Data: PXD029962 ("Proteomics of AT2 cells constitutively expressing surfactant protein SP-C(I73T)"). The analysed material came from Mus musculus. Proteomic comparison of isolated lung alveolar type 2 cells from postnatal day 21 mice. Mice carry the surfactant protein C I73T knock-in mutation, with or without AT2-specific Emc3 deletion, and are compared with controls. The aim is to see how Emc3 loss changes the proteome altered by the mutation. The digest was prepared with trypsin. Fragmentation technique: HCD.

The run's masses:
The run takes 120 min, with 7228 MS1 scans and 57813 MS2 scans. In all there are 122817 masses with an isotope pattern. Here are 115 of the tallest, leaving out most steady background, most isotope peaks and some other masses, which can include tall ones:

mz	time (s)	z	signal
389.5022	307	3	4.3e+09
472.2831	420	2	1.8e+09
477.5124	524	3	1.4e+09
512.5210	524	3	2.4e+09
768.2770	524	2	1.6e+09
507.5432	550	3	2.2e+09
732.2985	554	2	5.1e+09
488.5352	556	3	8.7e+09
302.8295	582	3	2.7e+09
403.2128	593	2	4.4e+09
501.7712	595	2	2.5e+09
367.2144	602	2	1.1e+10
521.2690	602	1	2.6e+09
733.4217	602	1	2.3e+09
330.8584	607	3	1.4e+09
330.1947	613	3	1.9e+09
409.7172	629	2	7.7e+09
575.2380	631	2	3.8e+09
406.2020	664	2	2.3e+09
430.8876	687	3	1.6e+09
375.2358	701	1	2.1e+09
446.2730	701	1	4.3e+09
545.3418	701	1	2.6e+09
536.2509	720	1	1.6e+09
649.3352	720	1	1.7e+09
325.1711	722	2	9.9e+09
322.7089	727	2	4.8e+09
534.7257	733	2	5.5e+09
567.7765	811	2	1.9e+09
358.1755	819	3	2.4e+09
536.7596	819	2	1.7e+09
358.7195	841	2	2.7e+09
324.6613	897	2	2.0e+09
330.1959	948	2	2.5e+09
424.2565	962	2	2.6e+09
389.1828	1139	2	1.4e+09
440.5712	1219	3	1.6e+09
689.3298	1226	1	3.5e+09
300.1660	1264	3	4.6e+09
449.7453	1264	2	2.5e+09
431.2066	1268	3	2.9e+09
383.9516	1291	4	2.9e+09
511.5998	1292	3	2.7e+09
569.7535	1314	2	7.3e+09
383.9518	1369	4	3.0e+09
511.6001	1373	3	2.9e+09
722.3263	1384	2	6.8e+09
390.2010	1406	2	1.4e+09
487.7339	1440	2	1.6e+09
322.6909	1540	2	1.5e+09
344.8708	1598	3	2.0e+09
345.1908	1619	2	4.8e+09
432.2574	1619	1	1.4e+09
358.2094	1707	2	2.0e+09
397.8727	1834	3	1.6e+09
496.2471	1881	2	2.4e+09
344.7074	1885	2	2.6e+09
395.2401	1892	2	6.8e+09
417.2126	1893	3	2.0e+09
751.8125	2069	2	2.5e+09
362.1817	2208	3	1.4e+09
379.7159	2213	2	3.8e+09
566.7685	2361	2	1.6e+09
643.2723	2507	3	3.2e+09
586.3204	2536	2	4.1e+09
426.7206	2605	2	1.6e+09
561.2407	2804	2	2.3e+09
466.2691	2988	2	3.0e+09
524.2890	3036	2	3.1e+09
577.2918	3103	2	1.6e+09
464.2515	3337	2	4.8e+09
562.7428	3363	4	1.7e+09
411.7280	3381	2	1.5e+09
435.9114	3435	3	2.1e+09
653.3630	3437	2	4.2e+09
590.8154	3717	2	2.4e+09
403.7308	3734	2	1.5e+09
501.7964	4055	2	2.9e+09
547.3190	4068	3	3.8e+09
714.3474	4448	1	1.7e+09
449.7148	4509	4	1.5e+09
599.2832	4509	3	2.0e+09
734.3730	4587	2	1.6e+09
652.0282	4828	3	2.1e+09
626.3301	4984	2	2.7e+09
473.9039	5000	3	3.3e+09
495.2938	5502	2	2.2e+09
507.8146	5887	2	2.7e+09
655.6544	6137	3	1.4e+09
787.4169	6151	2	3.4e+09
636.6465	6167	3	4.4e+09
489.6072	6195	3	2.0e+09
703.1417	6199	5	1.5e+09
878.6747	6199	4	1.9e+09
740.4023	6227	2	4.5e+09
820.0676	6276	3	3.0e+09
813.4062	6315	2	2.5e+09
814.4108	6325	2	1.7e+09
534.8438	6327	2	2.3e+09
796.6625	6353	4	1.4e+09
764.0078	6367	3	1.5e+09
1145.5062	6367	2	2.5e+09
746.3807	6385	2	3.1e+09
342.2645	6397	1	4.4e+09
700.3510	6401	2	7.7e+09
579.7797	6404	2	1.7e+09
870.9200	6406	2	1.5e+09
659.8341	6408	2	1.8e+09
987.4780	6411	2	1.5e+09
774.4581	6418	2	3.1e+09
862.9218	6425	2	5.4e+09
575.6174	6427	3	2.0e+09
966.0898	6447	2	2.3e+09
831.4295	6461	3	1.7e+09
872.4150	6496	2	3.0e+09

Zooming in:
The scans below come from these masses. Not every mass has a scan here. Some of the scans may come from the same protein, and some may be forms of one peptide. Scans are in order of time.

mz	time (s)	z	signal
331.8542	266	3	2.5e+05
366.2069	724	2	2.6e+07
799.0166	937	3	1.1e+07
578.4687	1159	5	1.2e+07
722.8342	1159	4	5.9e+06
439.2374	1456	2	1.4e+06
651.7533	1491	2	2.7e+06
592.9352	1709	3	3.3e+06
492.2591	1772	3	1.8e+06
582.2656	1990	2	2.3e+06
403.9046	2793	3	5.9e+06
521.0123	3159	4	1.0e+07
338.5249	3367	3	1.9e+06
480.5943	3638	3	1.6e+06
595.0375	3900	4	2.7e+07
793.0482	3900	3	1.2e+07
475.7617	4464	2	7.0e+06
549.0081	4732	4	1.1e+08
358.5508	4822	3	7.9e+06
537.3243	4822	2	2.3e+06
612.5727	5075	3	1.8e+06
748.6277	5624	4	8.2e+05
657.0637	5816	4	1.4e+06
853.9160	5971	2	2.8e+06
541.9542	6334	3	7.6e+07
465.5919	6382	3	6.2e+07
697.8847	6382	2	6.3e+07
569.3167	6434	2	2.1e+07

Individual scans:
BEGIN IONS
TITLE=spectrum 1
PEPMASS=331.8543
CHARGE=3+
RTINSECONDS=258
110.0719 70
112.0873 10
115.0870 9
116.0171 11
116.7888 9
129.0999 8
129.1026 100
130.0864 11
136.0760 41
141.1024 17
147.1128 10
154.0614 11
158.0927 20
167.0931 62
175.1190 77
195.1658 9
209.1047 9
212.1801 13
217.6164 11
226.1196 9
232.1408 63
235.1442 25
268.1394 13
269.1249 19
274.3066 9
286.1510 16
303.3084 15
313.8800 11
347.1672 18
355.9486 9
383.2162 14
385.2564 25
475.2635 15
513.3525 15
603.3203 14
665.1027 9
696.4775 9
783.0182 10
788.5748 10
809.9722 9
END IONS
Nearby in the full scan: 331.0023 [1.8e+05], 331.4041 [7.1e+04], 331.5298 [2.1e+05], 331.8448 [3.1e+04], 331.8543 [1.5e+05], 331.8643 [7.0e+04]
Peptide: KYVQKDGR (confidence 0.99)
Protein: Four and a half LIM domains protein 1 (Fhl1, P97447)
Explained peaks: 175.1190 is y1 | 232.1408 is y2 | 347.1672 is y3 | 475.2635 is y4 | 603.3203 is y5 | 158.0927 is y1-NH3 | 112.0873 is immonium R-NH3 | 136.0760 is immonium Y

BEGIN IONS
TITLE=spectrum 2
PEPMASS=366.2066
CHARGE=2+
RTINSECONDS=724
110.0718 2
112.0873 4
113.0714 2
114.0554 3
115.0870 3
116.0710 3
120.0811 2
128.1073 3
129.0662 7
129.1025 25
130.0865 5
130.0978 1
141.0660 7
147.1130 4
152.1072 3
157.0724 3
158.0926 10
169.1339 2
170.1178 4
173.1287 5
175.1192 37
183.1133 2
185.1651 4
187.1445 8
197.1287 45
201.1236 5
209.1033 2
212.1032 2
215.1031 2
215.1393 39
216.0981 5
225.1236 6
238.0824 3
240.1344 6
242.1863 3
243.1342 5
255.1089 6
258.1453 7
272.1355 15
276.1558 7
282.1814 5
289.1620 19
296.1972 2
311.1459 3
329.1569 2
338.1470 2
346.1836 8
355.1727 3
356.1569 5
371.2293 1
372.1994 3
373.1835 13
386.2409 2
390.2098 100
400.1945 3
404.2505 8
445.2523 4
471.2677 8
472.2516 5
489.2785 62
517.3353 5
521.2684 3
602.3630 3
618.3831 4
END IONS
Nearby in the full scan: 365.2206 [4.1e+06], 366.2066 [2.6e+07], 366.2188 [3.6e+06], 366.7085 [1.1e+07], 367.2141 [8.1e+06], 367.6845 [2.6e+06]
Peptide: ELVGRAS (confidence 0.55)
Protein: Protein diaphanous homolog 1 (Diaph1, O08808), if the peptide is right
Explained peaks: 390.2098 is y4 | 489.2785 is y5 | 602.3630 is y6 | 243.1342 is b2 | 372.1994 is y4-H2O | 373.1835 is y4-NH3 | 471.2677 is y5-H2O | 472.2516 is y5-NH3 | 225.1236 is b2-H2O | 215.1393 is a2 | 112.0873 is immonium R-NH3

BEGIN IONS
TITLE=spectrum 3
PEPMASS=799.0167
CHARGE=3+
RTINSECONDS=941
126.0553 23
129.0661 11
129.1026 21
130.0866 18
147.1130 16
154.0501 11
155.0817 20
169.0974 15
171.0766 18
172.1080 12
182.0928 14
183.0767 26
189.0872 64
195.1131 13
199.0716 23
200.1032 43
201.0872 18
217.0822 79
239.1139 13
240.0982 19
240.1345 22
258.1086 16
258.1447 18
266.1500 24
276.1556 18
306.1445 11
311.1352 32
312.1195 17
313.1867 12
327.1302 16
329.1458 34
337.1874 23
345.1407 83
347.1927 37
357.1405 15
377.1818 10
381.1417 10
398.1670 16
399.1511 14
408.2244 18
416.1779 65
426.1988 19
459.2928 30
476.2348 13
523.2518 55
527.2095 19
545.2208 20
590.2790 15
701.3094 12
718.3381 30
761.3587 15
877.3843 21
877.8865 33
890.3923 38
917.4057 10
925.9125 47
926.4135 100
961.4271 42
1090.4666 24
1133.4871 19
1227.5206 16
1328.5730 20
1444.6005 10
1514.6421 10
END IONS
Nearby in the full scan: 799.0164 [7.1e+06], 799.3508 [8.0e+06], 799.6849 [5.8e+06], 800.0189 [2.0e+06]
Peptide: SEQAEPPAAADTHEAGDQNEAEK (confidence 0.99)
Protein: Na(+)/H(+) exchange regulatory cofactor NHE-RF1 (Nherf1, P70441)
Explained peaks: 147.1130 is y1 | 276.1556 is y2 | 347.1927 is y3 | 476.2348 is y4 | 590.2790 is y5 | 718.3381 is y6 | 890.3923 is y8 | 961.4271 is y9 | 1090.4666 is y10 | 1227.5206 is y11 | 1328.5730 is y12 | 1514.6421 is y14 | 877.3843 is y17 2+ | 925.9125 is y18 2+ | 217.0822 is b2 | 345.1407 is b3 | 416.1779 is b4 | 545.2208 is b5 | 129.1026 is y1-H2O | 130.0866 is y1-NH3 | 258.1447 is y2-H2O | 701.3094 is y6-NH3 | 917.4057 is y18-NH3 2+ | 199.0716 is b2-H2O | 327.1302 is b3-H2O | 398.1670 is b4-H2O | 399.1511 is b4-NH3 | 527.2095 is b5-H2O | 189.0872 is a2 | 129.0661 is AG internal | 169.0974 is PA internal | 172.1080 is QA-CO internal | 183.0767 is AE-H2O internal | 195.1131 is PP internal | 200.1032 is QA internal | 201.0872 is AE internal | 239.1139 is TH internal | 240.0982 is EQ-H2O internal | 240.1345 is PAA internal | 258.1086 is EQ internal | 266.1500 is PPA internal | 311.1352 is EQA-H2O internal | 329.1458 is EQA internal | 337.1874 is PPAA internal | 408.2244 is PPAAA internal | 426.1988 is QAEP internal | 523.2518 is PPAAAD internal | 877.8865 is y17 2+ M+1 | 926.4135 is y18 2+ M+1

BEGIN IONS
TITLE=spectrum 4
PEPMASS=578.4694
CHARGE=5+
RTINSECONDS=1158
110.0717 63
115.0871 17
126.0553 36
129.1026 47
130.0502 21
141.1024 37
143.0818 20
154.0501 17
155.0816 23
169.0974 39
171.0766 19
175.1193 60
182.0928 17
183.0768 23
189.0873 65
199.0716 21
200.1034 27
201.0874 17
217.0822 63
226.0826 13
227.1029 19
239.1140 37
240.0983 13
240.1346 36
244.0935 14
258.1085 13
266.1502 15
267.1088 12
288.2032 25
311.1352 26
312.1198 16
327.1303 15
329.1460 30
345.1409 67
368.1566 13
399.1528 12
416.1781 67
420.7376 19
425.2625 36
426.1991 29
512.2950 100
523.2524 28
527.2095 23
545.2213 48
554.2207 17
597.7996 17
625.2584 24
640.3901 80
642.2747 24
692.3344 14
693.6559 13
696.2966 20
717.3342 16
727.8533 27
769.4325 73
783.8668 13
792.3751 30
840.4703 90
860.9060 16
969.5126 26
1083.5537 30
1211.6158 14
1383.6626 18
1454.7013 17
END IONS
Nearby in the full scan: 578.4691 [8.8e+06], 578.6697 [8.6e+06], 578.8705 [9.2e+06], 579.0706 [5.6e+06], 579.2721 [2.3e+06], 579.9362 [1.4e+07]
Against scan 3, this peptide measures about 493.28 Da heavier. Recurring here: that scan's b2, b3, b4 and b5. Shifted by that mass: scan 3's y1 to 640.3901 (y5 here), y2 to 769.4325 (y6 here), y3 to 840.4703 (y7 here), y4 to 969.5126 (y8 here), y5 to 1083.5537 (y9 here).
Peptide: SEQAEPPAAADTHEAGDQNEAEKSHLR (confidence 0.99)
Protein: Na(+)/H(+) exchange regulatory cofactor NHE-RF1 (Nherf1, P70441)
Explained peaks: 175.1193 is y1 | 288.2032 is y2 | 425.2625 is y3 | 512.2950 is y4 | 640.3901 is y5 | 769.4325 is y6 | 840.4703 is y7 | 420.7376 is y7 2+ | 969.5126 is y8 | 1083.5537 is y9 | 1211.6158 is y10 | 1383.6626 is y12 | 692.3344 is y12 2+ | 1454.7013 is y13 | 727.8533 is y13 2+ | 792.3751 is y14 2+ | 860.9060 is y15 2+ | 693.6559 is y19 3+ | 717.3342 is y20 3+ | 217.0822 is b2 | 345.1409 is b3 | 416.1781 is b4 | 545.2213 is b5 | 642.2747 is b6 | 597.7996 is y10-NH3 2+ | 783.8668 is y14-NH3 2+ | 199.0716 is b2-H2O | 327.1303 is b3-H2O | 399.1528 is b4-NH3 | 527.2095 is b5-H2O | 189.0873 is a2 | 115.0871 is AA-CO internal | 141.1024 is PA-CO internal | 143.0818 is AA internal | 169.0974 is PA internal | 183.0768 is AE-H2O internal | 200.1034 is QA internal | 201.0874 is AE internal | 227.1029 is EP internal | 239.1140 is TH internal | 240.0983 is EQ-H2O internal | 240.1346 is PAA internal | 244.0935 is DQ internal | 258.1085 is EQ internal | 266.1502 is PPA internal | 267.1088 is HE internal | 311.1352 is EQA-H2O internal | 329.1460 is EQA internal | 368.1566 is THE internal | 426.1991 is QAEP internal | 523.2524 is PPAAAD internal | 110.0717 is immonium H

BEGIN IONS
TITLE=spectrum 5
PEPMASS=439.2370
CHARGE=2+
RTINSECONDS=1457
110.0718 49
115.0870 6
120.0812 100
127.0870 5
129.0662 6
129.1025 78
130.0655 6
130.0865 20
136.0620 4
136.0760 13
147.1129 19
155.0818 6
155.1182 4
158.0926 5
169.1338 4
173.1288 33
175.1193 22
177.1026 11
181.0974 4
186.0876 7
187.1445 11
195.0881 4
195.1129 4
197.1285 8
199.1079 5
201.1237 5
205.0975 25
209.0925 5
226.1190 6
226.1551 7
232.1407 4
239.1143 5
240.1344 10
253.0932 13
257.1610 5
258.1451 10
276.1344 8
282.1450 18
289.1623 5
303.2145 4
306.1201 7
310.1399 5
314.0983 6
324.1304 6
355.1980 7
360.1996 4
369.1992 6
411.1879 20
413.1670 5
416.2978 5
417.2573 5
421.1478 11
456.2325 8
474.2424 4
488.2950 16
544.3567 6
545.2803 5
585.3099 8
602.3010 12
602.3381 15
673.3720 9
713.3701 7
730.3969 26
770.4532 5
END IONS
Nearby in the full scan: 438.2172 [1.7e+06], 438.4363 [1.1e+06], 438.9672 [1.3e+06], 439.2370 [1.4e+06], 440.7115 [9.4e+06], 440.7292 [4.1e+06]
Peptide: FGANANRK (confidence 0.99)
Protein: V-type proton ATPase subunit E 1 (Atp6v1e1, P50518)
Explained peaks: 147.1129 is y1 | 303.2145 is y2 | 417.2573 is y3 | 488.2950 is y4 | 602.3381 is y5 | 673.3720 is y6 | 730.3969 is y7 | 205.0975 is b2 | 276.1344 is b3 | 129.1025 is y1-H2O | 130.0865 is y1-NH3 | 585.3099 is y5-NH3 | 713.3701 is y7-NH3 | 177.1026 is a2 | 456.2325 is NANR internal | 120.0812 is immonium F

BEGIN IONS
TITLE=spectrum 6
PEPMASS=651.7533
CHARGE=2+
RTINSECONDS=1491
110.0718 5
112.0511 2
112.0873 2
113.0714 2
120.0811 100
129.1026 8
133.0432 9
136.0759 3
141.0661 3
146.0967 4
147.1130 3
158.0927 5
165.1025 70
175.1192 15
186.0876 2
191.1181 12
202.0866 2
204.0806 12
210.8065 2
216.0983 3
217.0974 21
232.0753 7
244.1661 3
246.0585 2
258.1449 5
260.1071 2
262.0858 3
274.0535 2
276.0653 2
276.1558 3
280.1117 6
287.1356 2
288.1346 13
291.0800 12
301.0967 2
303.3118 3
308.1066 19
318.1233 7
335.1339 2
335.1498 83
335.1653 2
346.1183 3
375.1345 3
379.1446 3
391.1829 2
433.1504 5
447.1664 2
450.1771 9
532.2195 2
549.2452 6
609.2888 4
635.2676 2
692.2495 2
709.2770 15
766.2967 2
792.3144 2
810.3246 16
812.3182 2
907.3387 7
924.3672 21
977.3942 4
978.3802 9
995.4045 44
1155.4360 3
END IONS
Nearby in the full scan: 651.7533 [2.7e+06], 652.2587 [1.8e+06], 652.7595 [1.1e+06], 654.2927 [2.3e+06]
Peptide: FC(+57.02)ANTC(+57.02)VDC(+57.02)R (confidence 0.90)
Protein: Four and a half LIM domains protein 1 (Fhl1, P97447)
Explained peaks: 175.1192 is y1 | 335.1498 is y2 | 450.1771 is y3 | 549.2452 is y4 | 709.2770 is y5 | 810.3246 is y6 | 924.3672 is y7 | 995.4045 is y8 | 1155.4360 is y9 | 308.1066 is b2 | 379.1446 is b3 | 158.0927 is y1-NH3 | 318.1233 is y2-NH3 | 433.1504 is y3-NH3 | 532.2195 is y4-NH3 | 692.2495 is y5-NH3 | 792.3144 is y6-H2O | 907.3387 is y7-NH3 | 977.3942 is y8-H2O | 978.3802 is y8-NH3 | 280.1117 is a2 | 186.0876 is AN internal | 204.0806 is C(+57.02)A-CO internal | 216.0983 is NT internal | 232.0753 is C(+57.02)A internal | 260.1071 is C(+57.02)V internal | 262.0858 is TC(+57.02) internal | 276.0653 is DC(+57.02) internal | 287.1356 is ANT internal | 346.1183 is C(+57.02)AN internal | 375.1345 is C(+57.02)VD internal | 447.1664 is C(+57.02)ANT internal | 112.0873 is immonium R-NH3 | 120.0811 is immonium F | 133.0432 is immonium C(cam)

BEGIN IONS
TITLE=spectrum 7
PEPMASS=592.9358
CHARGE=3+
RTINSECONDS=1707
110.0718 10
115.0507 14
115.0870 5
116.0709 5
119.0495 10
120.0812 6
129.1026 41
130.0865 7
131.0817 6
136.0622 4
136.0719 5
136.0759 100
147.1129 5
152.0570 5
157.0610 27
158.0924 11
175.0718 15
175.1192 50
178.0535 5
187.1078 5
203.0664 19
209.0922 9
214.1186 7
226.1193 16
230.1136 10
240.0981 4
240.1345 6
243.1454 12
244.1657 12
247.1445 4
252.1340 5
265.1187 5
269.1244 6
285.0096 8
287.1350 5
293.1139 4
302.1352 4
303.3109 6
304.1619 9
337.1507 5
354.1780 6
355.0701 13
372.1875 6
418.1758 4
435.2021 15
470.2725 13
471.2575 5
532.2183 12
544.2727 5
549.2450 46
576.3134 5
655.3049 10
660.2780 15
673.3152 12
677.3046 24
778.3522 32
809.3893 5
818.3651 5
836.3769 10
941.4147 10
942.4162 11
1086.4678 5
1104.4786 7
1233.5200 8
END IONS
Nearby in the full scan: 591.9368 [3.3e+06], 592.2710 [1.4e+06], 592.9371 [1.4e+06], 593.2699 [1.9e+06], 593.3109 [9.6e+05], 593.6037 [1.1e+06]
Peptide: SDVNKEYYTQNMER (confidence 0.99)
Protein: Pre-mRNA-splicing factor RBM22 (Rbm22, Q8BHS3)
Explained peaks: 175.1192 is y1 | 304.1619 is y2 | 435.2021 is y3 | 549.2450 is y4 | 677.3046 is y5 | 778.3522 is y6 | 941.4147 is y7 | 1104.4786 is y8 | 1233.5200 is y9 | 203.0664 is b2 | 302.1352 is b3 | 544.2727 is b5 | 673.3152 is b6 | 836.3769 is b7 | 158.0924 is y1-NH3 | 287.1350 is y2-NH3 | 418.1758 is y3-NH3 | 532.2183 is y4-NH3 | 660.2780 is y5-NH3 | 1086.4678 is y8-H2O | 655.3049 is b6-H2O | 818.3651 is b7-H2O | 175.0718 is a2 | 214.1186 is VN internal | 230.1136 is TQ internal | 243.1454 is NK internal | 265.1187 is YT internal | 293.1139 is EY internal | 354.1780 is NKE-H2O internal | 372.1875 is NKE internal | 471.2575 is VNKE internal | 136.0759 is immonium Y | 942.4162 is y7 M+1

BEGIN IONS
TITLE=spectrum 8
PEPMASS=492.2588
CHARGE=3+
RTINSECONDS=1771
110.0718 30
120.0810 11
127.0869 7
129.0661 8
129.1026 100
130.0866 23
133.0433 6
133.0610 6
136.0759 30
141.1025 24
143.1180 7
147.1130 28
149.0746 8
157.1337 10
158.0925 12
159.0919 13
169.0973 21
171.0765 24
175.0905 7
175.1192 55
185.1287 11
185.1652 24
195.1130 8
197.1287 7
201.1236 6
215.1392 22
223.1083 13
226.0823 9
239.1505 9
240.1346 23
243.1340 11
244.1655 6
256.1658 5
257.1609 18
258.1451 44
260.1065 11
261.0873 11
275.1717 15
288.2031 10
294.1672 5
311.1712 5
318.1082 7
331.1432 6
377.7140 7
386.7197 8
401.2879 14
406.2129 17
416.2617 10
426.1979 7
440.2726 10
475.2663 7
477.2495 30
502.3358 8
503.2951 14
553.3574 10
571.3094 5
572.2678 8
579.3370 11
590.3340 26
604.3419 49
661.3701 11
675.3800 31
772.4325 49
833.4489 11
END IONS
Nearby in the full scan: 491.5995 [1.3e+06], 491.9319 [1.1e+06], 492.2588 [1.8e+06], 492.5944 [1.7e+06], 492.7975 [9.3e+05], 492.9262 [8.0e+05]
Peptide: LEKAENEALAMQK (confidence 0.99)
Protein: B-cell receptor-associated protein 31 (Bcap31, Q61335)
Explained peaks: 147.1130 is y1 | 275.1717 is y2 | 406.2129 is y3 | 477.2495 is y4 | 590.3340 is y5 | 661.3701 is y6 | 243.1340 is b2 | 571.3094 is b5 | 129.1026 is y1-H2O | 130.0866 is y1-NH3 | 257.1609 is y2-H2O | 258.1451 is y2-NH3 | 215.1392 is a2 | 256.1658 is ALA internal | 331.1432 is AMQ internal

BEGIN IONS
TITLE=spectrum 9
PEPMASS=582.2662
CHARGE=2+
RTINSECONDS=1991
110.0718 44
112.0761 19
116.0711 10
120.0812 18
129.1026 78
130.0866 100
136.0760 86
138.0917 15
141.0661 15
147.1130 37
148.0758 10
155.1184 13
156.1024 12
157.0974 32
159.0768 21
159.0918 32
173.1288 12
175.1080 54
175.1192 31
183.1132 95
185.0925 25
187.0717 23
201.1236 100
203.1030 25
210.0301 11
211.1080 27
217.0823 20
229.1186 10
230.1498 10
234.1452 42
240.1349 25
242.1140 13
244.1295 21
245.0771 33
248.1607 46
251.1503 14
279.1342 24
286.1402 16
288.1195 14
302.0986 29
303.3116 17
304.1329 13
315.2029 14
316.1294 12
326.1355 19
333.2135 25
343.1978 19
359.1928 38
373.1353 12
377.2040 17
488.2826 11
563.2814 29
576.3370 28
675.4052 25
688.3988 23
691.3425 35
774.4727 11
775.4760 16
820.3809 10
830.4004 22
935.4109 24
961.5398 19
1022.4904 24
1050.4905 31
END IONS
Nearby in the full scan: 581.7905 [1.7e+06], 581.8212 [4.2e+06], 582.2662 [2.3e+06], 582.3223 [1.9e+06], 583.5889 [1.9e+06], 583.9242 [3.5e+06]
Peptide: EVDEGAWETK (confidence 0.99)
Protein: Protein LYRIC (Mtdh, Q80WJ7)
Explained peaks: 147.1130 is y1 | 248.1607 is y2 | 377.2040 is y3 | 563.2814 is y4 | 691.3425 is y6 | 820.3809 is y7 | 935.4109 is y8 | 229.1186 is b2 | 129.1026 is y1-H2O | 130.0866 is y1-NH3 | 230.1498 is y2-H2O | 359.1928 is y3-H2O | 211.1080 is b2-H2O | 326.1355 is b3-H2O | 201.1236 is a2 | 302.0986 is DEG internal | 373.1353 is DEGA internal | 159.0918 is immonium W
Further peaks fit a co-eluting peptide: TTGEVVSGVVSK, 2+, precursor 581.82. Ions: 203.1030 is b2 | 234.1452 is y2 | 333.2135 is y3 | 576.3370 is y6 | 675.4052 is y7 | 774.4727 is y8

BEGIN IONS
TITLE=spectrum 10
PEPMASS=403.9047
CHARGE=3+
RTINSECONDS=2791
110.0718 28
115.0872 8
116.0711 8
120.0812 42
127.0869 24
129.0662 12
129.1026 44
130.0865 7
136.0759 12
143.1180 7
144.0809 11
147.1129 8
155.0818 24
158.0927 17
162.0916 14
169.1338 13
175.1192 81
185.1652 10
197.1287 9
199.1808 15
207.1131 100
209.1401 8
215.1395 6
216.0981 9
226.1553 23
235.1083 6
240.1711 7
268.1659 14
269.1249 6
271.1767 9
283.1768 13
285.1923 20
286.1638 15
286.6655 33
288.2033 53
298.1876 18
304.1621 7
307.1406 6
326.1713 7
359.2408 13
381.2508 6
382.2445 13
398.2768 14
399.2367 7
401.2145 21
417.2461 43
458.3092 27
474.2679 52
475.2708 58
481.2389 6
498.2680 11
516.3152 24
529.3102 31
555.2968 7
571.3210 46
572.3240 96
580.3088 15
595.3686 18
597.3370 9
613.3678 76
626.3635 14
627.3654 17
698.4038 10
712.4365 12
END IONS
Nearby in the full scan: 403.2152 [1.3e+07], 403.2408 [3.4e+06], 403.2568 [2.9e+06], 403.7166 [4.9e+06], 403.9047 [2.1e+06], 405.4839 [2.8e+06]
Peptide: TNGPKVPVELR (confidence 0.99)
Protein: Myoferlin (Myof, Q69ZN7)
Explained peaks: 175.1192 is y1 | 288.2033 is y2 | 417.2461 is y3 | 516.3152 is y4 | 613.3678 is y5 | 712.4365 is y6 | 216.0981 is b2 | 498.2680 is b5 | 597.3370 is b6 | 158.0927 is y1-NH3 | 271.1767 is y2-NH3 | 399.2367 is y3-H2O | 481.2389 is b5-NH3 | 580.3088 is b6-NH3 | 269.1249 is NGP internal | 283.1768 is GPK internal | 326.1713 is PVE internal | 382.2445 is GPKV internal

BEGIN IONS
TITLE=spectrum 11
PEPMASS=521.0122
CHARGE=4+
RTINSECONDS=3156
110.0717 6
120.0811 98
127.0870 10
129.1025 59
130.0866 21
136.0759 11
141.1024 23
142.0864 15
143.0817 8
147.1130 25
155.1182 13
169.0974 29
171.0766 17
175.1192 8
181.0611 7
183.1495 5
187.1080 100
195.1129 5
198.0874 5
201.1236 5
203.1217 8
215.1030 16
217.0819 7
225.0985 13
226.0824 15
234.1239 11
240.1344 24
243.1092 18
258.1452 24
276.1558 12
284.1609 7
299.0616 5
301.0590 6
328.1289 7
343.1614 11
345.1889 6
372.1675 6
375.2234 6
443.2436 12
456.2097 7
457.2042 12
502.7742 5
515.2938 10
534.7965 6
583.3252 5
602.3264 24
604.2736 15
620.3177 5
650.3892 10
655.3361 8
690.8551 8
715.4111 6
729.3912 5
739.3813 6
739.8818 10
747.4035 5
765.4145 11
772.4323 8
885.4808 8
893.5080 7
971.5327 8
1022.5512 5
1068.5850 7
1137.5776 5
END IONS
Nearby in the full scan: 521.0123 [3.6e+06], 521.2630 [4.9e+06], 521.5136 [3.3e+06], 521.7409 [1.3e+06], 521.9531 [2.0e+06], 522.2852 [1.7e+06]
Peptide: DVQNFPAATDEKDKFVEK (confidence 0.99)
Protein: Protein diaphanous homolog 1 (Diaph1, O08808)
Explained peaks: 147.1130 is y1 | 276.1558 is y2 | 375.2234 is y3 | 650.3892 is y5 | 765.4145 is y6 | 893.5080 is y7 | 1022.5512 is y8 | 1137.5776 is y9 | 655.3361 is y11 2+ | 690.8551 is y12 2+ | 739.3813 is y13 2+ | 215.1030 is b2 | 343.1614 is b3 | 457.2042 is b4 | 604.2736 is b5 | 129.1025 is y1-H2O | 130.0866 is y1-NH3 | 258.1452 is y2-H2O | 747.4035 is y6-H2O | 502.7742 is y8-H2O 2+ | 187.1080 is a2 | 141.1024 is PA-CO internal | 143.0817 is AA internal | 169.0974 is PA internal | 217.0819 is TD internal | 240.1344 is PAA internal | 243.1092 is QN internal | 456.2097 is PAATD internal | 120.0811 is immonium F

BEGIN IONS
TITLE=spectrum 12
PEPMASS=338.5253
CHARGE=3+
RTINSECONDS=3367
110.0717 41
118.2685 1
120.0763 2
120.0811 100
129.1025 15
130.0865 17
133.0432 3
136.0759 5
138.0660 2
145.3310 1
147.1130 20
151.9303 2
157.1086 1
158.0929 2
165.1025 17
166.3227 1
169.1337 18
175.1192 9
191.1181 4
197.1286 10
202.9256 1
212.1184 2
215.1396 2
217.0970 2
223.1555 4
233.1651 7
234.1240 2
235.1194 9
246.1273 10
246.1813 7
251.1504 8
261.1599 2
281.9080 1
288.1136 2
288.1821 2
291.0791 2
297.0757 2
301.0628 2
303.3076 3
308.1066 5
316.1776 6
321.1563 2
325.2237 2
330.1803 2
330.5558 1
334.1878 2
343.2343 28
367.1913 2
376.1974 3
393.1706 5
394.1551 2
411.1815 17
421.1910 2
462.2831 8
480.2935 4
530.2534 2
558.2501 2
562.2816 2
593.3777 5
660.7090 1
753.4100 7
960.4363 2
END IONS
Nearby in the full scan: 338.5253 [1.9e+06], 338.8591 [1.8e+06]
Peptide: LFC(+57.02)LHPVK (confidence 0.99)
Protein: Ubiquitin carboxyl-terminal hydrolase 47 (Usp47, Q8BY87)
Explained peaks: 147.1130 is y1 | 246.1813 is y2 | 343.2343 is y3 | 480.2935 is y4 | 593.3777 is y5 | 753.4100 is y6 | 261.1599 is b2 | 421.1910 is b3 | 129.1025 is y1-H2O | 130.0865 is y1-NH3 | 325.2237 is y3-H2O | 462.2831 is y4-H2O | 233.1651 is a2 | 169.1337 is PV-CO internal | 197.1286 is PV internal | 223.1555 is LH-CO internal | 235.1194 is HP internal | 251.1504 is LH internal | 308.1066 is FC(+57.02) internal | 334.1878 is HPV internal | 411.1815 is C(+57.02)LH internal | 558.2501 is FC(+57.02)LH internal | 110.0717 is immonium H | 120.0811 is immonium F | 133.0432 is immonium C(cam)

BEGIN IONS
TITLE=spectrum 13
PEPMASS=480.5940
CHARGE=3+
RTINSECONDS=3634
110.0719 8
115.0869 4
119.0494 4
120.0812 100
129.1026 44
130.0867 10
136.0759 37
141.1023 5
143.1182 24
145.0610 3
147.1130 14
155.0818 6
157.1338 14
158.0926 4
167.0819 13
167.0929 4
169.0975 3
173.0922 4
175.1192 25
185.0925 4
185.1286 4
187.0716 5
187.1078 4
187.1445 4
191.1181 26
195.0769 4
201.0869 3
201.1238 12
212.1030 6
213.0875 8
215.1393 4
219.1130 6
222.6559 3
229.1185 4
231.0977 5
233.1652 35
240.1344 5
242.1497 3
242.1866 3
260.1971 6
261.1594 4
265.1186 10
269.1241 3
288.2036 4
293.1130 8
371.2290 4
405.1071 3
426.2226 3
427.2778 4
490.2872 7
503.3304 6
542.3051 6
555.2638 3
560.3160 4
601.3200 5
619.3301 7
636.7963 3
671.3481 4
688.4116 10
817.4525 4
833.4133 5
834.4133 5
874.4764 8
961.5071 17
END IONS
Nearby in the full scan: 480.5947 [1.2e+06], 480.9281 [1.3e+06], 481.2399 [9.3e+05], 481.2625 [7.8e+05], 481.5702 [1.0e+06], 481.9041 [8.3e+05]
Peptide: FIAFSGEGQSLRK (confidence 0.98)
Protein: Ubiquitin recognition factor in ER-associated degradation protein 1 (Ufd1, P70362)
Explained peaks: 147.1130 is y1 | 503.3304 is y4 | 688.4116 is y6 | 817.4525 is y7 | 874.4764 is y8 | 961.5071 is y9 | 261.1594 is b2 | 129.1026 is y1-H2O | 130.0867 is y1-NH3 | 233.1652 is a2 | 120.0812 is immonium F

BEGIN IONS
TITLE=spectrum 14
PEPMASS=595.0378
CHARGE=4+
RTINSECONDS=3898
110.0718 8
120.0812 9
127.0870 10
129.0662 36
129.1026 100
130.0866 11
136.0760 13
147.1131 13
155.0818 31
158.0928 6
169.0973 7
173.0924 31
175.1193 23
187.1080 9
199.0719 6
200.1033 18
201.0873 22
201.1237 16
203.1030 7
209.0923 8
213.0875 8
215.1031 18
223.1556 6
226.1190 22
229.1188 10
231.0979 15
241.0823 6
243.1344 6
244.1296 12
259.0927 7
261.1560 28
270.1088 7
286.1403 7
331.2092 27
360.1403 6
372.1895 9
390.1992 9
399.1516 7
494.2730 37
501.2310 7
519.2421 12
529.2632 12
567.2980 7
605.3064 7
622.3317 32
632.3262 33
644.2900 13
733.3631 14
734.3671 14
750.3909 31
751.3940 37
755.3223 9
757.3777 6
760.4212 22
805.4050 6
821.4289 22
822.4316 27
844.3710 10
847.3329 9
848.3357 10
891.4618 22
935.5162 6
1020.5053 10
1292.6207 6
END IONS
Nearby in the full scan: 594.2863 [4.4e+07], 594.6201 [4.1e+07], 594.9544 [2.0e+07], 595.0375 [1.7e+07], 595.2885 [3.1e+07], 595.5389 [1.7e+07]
Peptide: GAAEDGDKLDIGNTEMKLEENK (confidence 0.99)
Protein: B-cell receptor-associated protein 31 (Bcap31, Q61335)
Explained peaks: 147.1131 is y1 | 261.1560 is y2 | 390.1992 is y3 | 519.2421 is y4 | 632.3262 is y5 | 760.4212 is y6 | 891.4618 is y7 | 1020.5053 is y8 | 1292.6207 is y11 | 129.0662 is b2 | 200.1033 is b3 | 129.1026 is y1-H2O | 130.0866 is y1-NH3 | 244.1296 is y2-NH3 | 372.1895 is y3-H2O | 501.2310 is y4-H2O | 286.1403 is DIG internal

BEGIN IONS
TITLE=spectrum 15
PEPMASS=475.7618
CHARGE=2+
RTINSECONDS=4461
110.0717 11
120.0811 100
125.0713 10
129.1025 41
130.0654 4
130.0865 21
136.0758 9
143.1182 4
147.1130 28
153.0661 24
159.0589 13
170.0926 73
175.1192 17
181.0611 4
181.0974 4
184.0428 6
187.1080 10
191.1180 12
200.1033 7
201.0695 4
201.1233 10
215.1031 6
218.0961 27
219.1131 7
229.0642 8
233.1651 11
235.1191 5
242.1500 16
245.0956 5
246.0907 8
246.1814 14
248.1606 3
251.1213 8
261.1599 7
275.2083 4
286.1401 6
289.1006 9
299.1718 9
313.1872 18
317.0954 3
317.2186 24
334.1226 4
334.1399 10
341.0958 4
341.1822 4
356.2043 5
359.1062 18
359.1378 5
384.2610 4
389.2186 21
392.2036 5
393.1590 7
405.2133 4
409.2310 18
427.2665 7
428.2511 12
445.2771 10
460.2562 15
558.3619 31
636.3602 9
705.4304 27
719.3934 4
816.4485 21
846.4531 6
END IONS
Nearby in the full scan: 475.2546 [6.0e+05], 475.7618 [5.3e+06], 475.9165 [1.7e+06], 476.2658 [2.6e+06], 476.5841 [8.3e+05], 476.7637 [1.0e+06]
Peptide: NMFLQAVK (confidence 0.99)
Protein: Protein diaphanous homolog 1 (Diaph1, O08808)
Explained peaks: 147.1130 is y1 | 246.1814 is y2 | 317.2186 is y3 | 445.2771 is y4 | 558.3619 is y5 | 705.4304 is y6 | 246.0907 is b2 | 393.1590 is b3 | 129.1025 is y1-H2O | 130.0865 is y1-NH3 | 427.2665 is y4-H2O | 428.2511 is y4-NH3 | 229.0642 is b2-NH3 | 218.0961 is a2 | 299.1718 is QAV internal | 313.1872 is LQA internal | 389.2186 is FLQ internal | 392.2036 is MFL internal | 460.2562 is FLQA internal | 120.0811 is immonium F

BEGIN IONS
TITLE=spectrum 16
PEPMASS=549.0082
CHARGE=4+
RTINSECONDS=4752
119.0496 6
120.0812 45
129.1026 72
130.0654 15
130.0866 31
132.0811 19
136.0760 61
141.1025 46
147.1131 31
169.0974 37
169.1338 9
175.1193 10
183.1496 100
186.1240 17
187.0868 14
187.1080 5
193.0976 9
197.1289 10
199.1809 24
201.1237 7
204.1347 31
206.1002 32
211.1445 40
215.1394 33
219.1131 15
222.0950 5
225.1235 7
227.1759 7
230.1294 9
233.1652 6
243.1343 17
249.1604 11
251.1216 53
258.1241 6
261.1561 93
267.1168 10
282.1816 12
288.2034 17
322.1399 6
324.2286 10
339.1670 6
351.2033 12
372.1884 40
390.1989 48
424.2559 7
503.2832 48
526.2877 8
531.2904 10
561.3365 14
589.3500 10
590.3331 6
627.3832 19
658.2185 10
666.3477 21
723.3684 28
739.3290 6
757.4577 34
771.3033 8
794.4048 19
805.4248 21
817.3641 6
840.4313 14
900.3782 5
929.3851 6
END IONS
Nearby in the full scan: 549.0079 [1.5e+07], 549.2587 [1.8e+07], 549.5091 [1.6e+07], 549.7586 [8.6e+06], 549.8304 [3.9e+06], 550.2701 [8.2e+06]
Peptide: no reliable match

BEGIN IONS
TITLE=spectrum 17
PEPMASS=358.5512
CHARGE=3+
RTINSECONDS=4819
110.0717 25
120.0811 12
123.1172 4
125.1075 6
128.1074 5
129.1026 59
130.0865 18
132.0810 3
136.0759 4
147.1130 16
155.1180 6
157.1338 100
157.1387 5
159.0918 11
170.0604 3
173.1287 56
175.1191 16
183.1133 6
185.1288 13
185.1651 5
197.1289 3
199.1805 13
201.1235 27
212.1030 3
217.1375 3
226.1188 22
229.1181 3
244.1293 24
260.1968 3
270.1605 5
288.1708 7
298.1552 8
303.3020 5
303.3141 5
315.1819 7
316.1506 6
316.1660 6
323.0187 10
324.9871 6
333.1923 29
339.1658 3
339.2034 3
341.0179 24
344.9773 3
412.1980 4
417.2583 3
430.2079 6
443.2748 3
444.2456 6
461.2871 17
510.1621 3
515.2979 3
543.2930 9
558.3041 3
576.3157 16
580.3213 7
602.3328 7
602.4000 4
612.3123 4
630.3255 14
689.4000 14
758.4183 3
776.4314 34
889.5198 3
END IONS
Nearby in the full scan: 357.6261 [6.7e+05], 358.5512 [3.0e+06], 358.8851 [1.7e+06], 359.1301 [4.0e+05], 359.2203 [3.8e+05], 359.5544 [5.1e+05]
Peptide: AILSLDKWK (confidence 0.99)
Protein: Solute carrier family 23 member 2 (Slc23a2, Q9EPR4)
Explained peaks: 147.1130 is y1 | 333.1923 is y2 | 461.2871 is y3 | 576.3157 is y4 | 689.4000 is y5 | 776.4314 is y6 | 889.5198 is y7 | 185.1288 is b2 | 129.1026 is y1-H2O | 130.0865 is y1-NH3 | 315.1819 is y2-H2O | 316.1660 is y2-NH3 | 443.2748 is y3-H2O | 558.3041 is y4-H2O | 758.4183 is y6-H2O | 157.1338 is a2 | 316.1506 is SLD internal | 430.2079 is DKW internal | 444.2456 is SLDK internal | 543.2930 is LDKW internal | 159.0918 is immonium W

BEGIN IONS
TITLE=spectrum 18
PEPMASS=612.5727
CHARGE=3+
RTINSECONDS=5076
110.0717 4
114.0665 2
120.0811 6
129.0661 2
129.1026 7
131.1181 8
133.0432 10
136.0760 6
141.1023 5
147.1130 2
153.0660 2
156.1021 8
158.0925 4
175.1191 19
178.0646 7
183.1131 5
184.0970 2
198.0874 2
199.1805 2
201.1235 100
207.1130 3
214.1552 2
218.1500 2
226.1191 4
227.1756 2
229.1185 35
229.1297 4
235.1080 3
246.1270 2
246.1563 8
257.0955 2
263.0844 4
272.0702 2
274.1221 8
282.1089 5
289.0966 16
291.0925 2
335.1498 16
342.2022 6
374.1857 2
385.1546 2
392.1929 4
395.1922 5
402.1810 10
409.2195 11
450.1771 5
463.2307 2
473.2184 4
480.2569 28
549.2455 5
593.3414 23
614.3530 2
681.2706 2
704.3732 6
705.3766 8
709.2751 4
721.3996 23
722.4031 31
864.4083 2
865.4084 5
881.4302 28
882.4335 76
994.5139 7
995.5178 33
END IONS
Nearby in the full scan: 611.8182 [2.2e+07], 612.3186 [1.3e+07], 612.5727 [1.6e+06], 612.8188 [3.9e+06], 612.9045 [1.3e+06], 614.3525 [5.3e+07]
Peptide: C(+39.99)FDKFC(+57.02)ANTC(+57.02)VDC(+57.02)R (confidence 0.35)
Protein: Four and a half LIM domains protein 1 (Fhl1, P97447), if the peptide is right
Explained peaks: 175.1191 is y1 | 335.1498 is y2 | 450.1771 is y3 | 549.2455 is y4 | 709.2751 is y5 | 681.2706 is b5 | 158.0925 is y1-NH3 | 263.0844 is a2 | 120.0811 is immonium F | 133.0432 is immonium C(cam)

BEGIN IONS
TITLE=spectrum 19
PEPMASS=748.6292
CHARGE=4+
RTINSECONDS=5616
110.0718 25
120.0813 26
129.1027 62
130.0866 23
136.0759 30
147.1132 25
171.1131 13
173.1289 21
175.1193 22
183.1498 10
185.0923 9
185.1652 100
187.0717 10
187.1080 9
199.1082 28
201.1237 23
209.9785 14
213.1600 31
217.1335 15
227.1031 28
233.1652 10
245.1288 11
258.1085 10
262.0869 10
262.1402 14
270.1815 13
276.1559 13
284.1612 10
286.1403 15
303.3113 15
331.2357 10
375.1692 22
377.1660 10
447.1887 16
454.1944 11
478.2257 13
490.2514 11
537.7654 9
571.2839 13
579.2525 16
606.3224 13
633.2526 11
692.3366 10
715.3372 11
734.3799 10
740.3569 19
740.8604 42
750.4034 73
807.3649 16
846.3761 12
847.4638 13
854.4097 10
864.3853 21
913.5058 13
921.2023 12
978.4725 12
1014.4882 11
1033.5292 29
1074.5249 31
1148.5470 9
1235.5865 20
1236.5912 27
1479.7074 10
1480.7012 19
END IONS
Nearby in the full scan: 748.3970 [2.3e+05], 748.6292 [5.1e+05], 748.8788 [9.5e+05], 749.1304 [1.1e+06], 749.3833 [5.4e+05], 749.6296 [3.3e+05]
Peptide: VIPSQEHLDGPLPEPFSN(+0.98)GEIQKESSR (confidence 0.90)
Protein: Na(+)/H(+) exchange regulatory cofactor NHE-RF1 (Nherf1, P70441)
Explained peaks: 175.1193 is y1 | 478.2257 is y4 | 606.3224 is y5 | 734.3799 is y6 | 847.4638 is y7 | 1033.5292 is y9 | 1148.5470 is y10 | 1235.5865 is y11 | 1479.7074 is y13 | 740.3569 is y13 2+ | 213.1600 is b2 | 978.4725 is y18-NH3 2+ | 185.1652 is a2 | 286.1403 is LDG internal | 447.1887 is PFSN(+0.98) internal | 579.2525 is PSQEH internal | 633.2526 is PFSN(+0.98)GE internal | 692.3366 is PSQEHL internal | 110.0718 is immonium H | 120.0813 is immonium F | 1236.5912 is y11 M+1

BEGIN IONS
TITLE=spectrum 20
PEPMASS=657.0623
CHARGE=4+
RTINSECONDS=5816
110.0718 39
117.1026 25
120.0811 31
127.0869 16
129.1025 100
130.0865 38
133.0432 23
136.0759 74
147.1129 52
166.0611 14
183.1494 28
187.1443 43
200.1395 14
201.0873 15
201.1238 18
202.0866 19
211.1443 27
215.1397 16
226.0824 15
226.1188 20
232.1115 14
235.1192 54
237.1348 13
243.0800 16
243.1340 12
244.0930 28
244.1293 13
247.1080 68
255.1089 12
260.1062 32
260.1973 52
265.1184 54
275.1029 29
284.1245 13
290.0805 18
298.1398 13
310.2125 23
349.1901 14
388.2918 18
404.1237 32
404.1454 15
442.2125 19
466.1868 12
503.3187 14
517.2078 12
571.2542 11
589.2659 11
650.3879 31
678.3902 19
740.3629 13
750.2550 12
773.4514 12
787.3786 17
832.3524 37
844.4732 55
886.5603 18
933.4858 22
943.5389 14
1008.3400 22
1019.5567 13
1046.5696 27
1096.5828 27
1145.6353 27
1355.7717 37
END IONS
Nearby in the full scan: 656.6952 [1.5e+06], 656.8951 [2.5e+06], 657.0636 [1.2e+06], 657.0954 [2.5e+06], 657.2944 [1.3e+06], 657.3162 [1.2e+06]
Peptide: LC(+57.02)SVEQDLAMGSDAEGEKIKDAMK (confidence 0.60)
Protein: Syntaxin-binding protein 2 (Stxbp2, Q64324), if the peptide is right
Explained peaks: 147.1129 is y1 | 349.1901 is y3 | 1019.5567 is y9 | 589.2659 is b5 | 832.3524 is b7 | 129.1025 is y1-H2O | 130.0865 is y1-NH3 | 442.2125 is b4-H2O | 571.2542 is b5-H2O | 133.0432 is immonium C(cam)
Further peaks fit a co-eluting peptide: VC(+57.02)ENIPIVLC(+57.02)GNKVDIK, 3+, precursor 657.69. Ions: 260.1062 is b2 | 260.1973 is y2 | 773.4514 is y7 | 933.4858 is y8 | 1046.5696 is y9 | 1145.6353 is y10 | 1355.7717 is y12

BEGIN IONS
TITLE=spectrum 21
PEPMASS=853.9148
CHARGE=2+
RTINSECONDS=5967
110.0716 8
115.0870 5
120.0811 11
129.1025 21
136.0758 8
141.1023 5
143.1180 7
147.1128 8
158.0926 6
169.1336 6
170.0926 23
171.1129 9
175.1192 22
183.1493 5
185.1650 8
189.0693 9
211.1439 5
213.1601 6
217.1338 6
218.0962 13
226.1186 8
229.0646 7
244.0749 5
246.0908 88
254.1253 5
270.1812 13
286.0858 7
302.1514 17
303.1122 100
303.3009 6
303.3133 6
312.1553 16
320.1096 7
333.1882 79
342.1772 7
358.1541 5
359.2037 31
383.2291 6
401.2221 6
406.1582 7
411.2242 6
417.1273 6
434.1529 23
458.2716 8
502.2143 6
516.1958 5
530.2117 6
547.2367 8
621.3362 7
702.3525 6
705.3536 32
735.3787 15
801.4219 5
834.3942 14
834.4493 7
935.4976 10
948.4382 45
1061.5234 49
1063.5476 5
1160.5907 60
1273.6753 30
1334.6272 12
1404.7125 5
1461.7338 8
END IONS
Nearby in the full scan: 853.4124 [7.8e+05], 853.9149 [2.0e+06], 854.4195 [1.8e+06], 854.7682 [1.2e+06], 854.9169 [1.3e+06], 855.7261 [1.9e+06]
Peptide: NMGMIVINEGSLDGTR (confidence 0.99)
Protein: Phospholipid-transporting ATPase IA (Atp8a1, P70704)
Explained peaks: 175.1192 is y1 | 333.1882 is y3 | 705.3536 is y7 | 834.3942 is y8 | 948.4382 is y9 | 1061.5234 is y10 | 1160.5907 is y11 | 1273.6753 is y12 | 1404.7125 is y13 | 1461.7338 is y14 | 246.0908 is b2 | 303.1122 is b3 | 434.1529 is b4 | 547.2367 is b5 | 158.0926 is y1-NH3 | 229.0646 is b2-NH3 | 286.0858 is b3-NH3 | 417.1273 is b4-NH3 | 530.2117 is b5-NH3 | 218.0962 is a2 | 406.1582 is a4 | 185.1650 is IV-CO internal | 189.0693 is MG internal | 213.1601 is IV internal | 302.1514 is GMI internal | 320.1096 is MGM internal | 401.2221 is GMIV internal

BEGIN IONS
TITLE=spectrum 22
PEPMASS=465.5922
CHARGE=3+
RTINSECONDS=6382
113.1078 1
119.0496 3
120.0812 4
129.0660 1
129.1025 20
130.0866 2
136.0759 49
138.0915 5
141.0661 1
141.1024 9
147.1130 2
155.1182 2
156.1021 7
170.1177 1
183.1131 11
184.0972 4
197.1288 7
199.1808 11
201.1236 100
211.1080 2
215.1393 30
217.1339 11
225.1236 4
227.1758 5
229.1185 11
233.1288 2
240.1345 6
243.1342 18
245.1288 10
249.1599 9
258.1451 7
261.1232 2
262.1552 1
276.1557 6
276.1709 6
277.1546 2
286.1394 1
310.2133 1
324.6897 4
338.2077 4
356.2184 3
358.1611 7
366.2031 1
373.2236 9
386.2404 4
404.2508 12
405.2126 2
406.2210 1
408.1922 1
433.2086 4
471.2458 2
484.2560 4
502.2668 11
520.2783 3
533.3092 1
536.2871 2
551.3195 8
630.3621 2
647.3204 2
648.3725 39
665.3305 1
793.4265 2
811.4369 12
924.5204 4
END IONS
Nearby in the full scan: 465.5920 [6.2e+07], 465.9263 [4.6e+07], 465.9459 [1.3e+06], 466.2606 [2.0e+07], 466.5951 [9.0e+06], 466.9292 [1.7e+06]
Peptide: DLELLYPFKEK (confidence 0.99)
Protein: Epoxide hydrolase 1 (Ephx1, Q9D379)
Explained peaks: 147.1130 is y1 | 276.1557 is y2 | 404.2508 is y3 | 551.3195 is y4 | 648.3725 is y5 | 324.6897 is y5 2+ | 811.4369 is y6 | 406.2210 is y6 2+ | 924.5204 is y7 | 229.1185 is b2 | 358.1611 is b3 | 471.2458 is b4 | 129.1025 is y1-H2O | 130.0866 is y1-NH3 | 258.1451 is y2-H2O | 386.2404 is y3-H2O | 533.3092 is y4-H2O | 630.3621 is y5-H2O | 793.4265 is y6-H2O | 211.1080 is b2-H2O | 201.1236 is a2 | 199.1808 is LL-CO internal | 215.1393 is LE-CO internal | 217.1339 is PF-CO internal | 225.1236 is LE-H2O internal | 227.1758 is LL internal | 233.1288 is YP-CO internal | 243.1342 is LE internal | 245.1288 is PF internal | 249.1599 is LY-CO internal | 261.1232 is YP internal | 276.1709 is FK internal | 277.1546 is LY internal | 338.2077 is LEL-H2O internal | 356.2184 is LEL internal | 373.2236 is PFK internal | 405.2126 is FKE internal | 408.1922 is YPF internal | 502.2668 is PFKE internal | 536.2871 is YPFK internal | 120.0812 is immonium F | 136.0759 is immonium Y

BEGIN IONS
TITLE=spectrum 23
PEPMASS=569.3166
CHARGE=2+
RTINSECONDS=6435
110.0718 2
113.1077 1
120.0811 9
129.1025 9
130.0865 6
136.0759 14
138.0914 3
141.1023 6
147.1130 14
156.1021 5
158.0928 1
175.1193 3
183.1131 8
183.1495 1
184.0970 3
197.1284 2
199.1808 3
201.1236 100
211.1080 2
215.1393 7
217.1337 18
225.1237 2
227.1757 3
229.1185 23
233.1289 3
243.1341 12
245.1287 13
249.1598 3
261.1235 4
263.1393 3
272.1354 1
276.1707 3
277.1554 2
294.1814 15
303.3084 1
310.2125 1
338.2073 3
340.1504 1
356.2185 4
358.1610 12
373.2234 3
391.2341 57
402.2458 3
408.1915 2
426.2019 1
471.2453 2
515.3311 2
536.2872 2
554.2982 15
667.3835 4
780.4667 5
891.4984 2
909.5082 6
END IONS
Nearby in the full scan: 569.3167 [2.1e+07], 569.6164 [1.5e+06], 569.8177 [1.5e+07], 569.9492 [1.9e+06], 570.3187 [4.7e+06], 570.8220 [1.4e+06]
Against scan 22, this peptide measures about 257.14 Da lighter. Shared peaks include that scan's b2, b3, b4 and y1. Shifted by that mass: scan 22's y4 to 294.1814 (y2 here), y5 to 391.2341 (y3 here), y6 to 554.2982 (y4 here), y7 to 667.3835 (y5 here).
Peptide: DLELLYPFK (confidence 0.99)
Protein: Epoxide hydrolase 1 (Ephx1, Q9D379)
Explained peaks: 147.1130 is y1 | 294.1814 is y2 | 391.2341 is y3 | 554.2982 is y4 | 667.3835 is y5 | 780.4667 is y6 | 909.5082 is y7 | 229.1185 is b2 | 358.1610 is b3 | 471.2453 is b4 | 129.1025 is y1-H2O | 130.0865 is y1-NH3 | 276.1707 is y2-H2O | 277.1554 is y2-NH3 | 373.2234 is y3-H2O | 536.2872 is y4-H2O | 891.4984 is y7-H2O | 211.1080 is b2-H2O | 340.1504 is b3-H2O | 201.1236 is a2 | 199.1808 is LL-CO internal | 215.1393 is LE-CO internal | 217.1337 is PF-CO internal | 225.1237 is LE-H2O internal | 227.1757 is LL internal | 233.1289 is YP-CO internal | 243.1341 is LE internal | 245.1287 is PF internal | 261.1235 is YP internal | 338.2073 is LEL-H2O internal | 356.2185 is LEL internal | 408.1915 is YPF internal | 120.0811 is immonium F | 136.0759 is immonium Y

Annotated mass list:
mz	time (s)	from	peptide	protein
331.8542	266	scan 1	KYVQKDGR	Fhl1
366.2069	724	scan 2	ELVGRAS (uncertain)	Diaph1, if the peptide is right
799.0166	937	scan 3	SEQAEPPAAADTHEAGDQNEAEK	Nherf1
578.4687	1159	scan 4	SEQAEPPAAADTHEAGDQNEAEKSHLR	Nherf1
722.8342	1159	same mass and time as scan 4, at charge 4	SEQAEPPAAADTHEAGDQNEAEKSHLR	Nherf1
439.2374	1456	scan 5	FGANANRK	Atp6v1e1
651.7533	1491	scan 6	FC(+57.02)ANTC(+57.02)VDC(+57.02)R	Fhl1
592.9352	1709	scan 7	SDVNKEYYTQNMER	Rbm22
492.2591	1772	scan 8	LEKAENEALAMQK	Bcap31
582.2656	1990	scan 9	EVDEGAWETK	Mtdh
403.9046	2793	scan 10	TNGPKVPVELR	Myof
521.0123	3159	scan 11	DVQNFPAATDEKDKFVEK	Diaph1
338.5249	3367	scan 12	LFC(+57.02)LHPVK	Usp47
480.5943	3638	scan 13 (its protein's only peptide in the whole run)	FIAFSGEGQSLRK	Ufd1 (rests on one peptide)
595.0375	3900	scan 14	GAAEDGDKLDIGNTEMKLEENK	Bcap31
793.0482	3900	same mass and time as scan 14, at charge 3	GAAEDGDKLDIGNTEMKLEENK	Bcap31
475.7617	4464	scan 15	NMFLQAVK	Diaph1
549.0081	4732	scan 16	unknown	-
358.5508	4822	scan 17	AILSLDKWK	Slc23a2
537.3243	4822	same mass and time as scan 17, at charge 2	AILSLDKWK	Slc23a2
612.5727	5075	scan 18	C(+39.99)FDKFC(+57.02)ANTC(+57.02)VDC(+57.02)R (only a guess)	Fhl1, if the peptide is right
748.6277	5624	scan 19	VIPSQEHLDGPLPEPFSN(+0.98)GEIQKESSR	Nherf1
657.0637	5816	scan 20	LC(+57.02)SVEQDLAMGSDAEGEKIKDAMK (uncertain)	Stxbp2, if the peptide is right
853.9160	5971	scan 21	NMGMIVINEGSLDGTR	Atp8a1
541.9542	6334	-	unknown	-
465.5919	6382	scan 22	DLELLYPFKEK	Ephx1
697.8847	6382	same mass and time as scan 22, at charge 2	DLELLYPFKEK	Ephx1
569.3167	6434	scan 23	DLELLYPFK	Ephx1

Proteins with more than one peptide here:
- Scans 1 and 6: 2 peptides of Four and a half LIM domains protein 1 (Fhl1, P97447). These scans cover residues 18-25 and 35-44 of its 280 residues. Scan 18 may belong here too.
- Scans 3, 4 and 19: 3 peptides of Na(+)/H(+) exchange regulatory cofactor NHE-RF1 (Nherf1, P70441). These scans cover residues 117-143 and 239-265 of its 355 residues.
- Scans 8 and 14: 2 peptides of B-cell receptor-associated protein 31 (Bcap31, Q61335). These scans cover residues 160-181 and 201-213 of its 245 residues.
- Scans 11 and 15: 2 peptides of Protein diaphanous homolog 1 (Diaph1, O08808). These scans cover residues 1055-1072 and 1126-1133 of its 1255 residues. Scan 2 may belong here too.
- Scans 22 and 23: 2 peptides of Epoxide hydrolase 1 (Ephx1, Q9D379). These scans cover residues 278-288 of its 455 residues.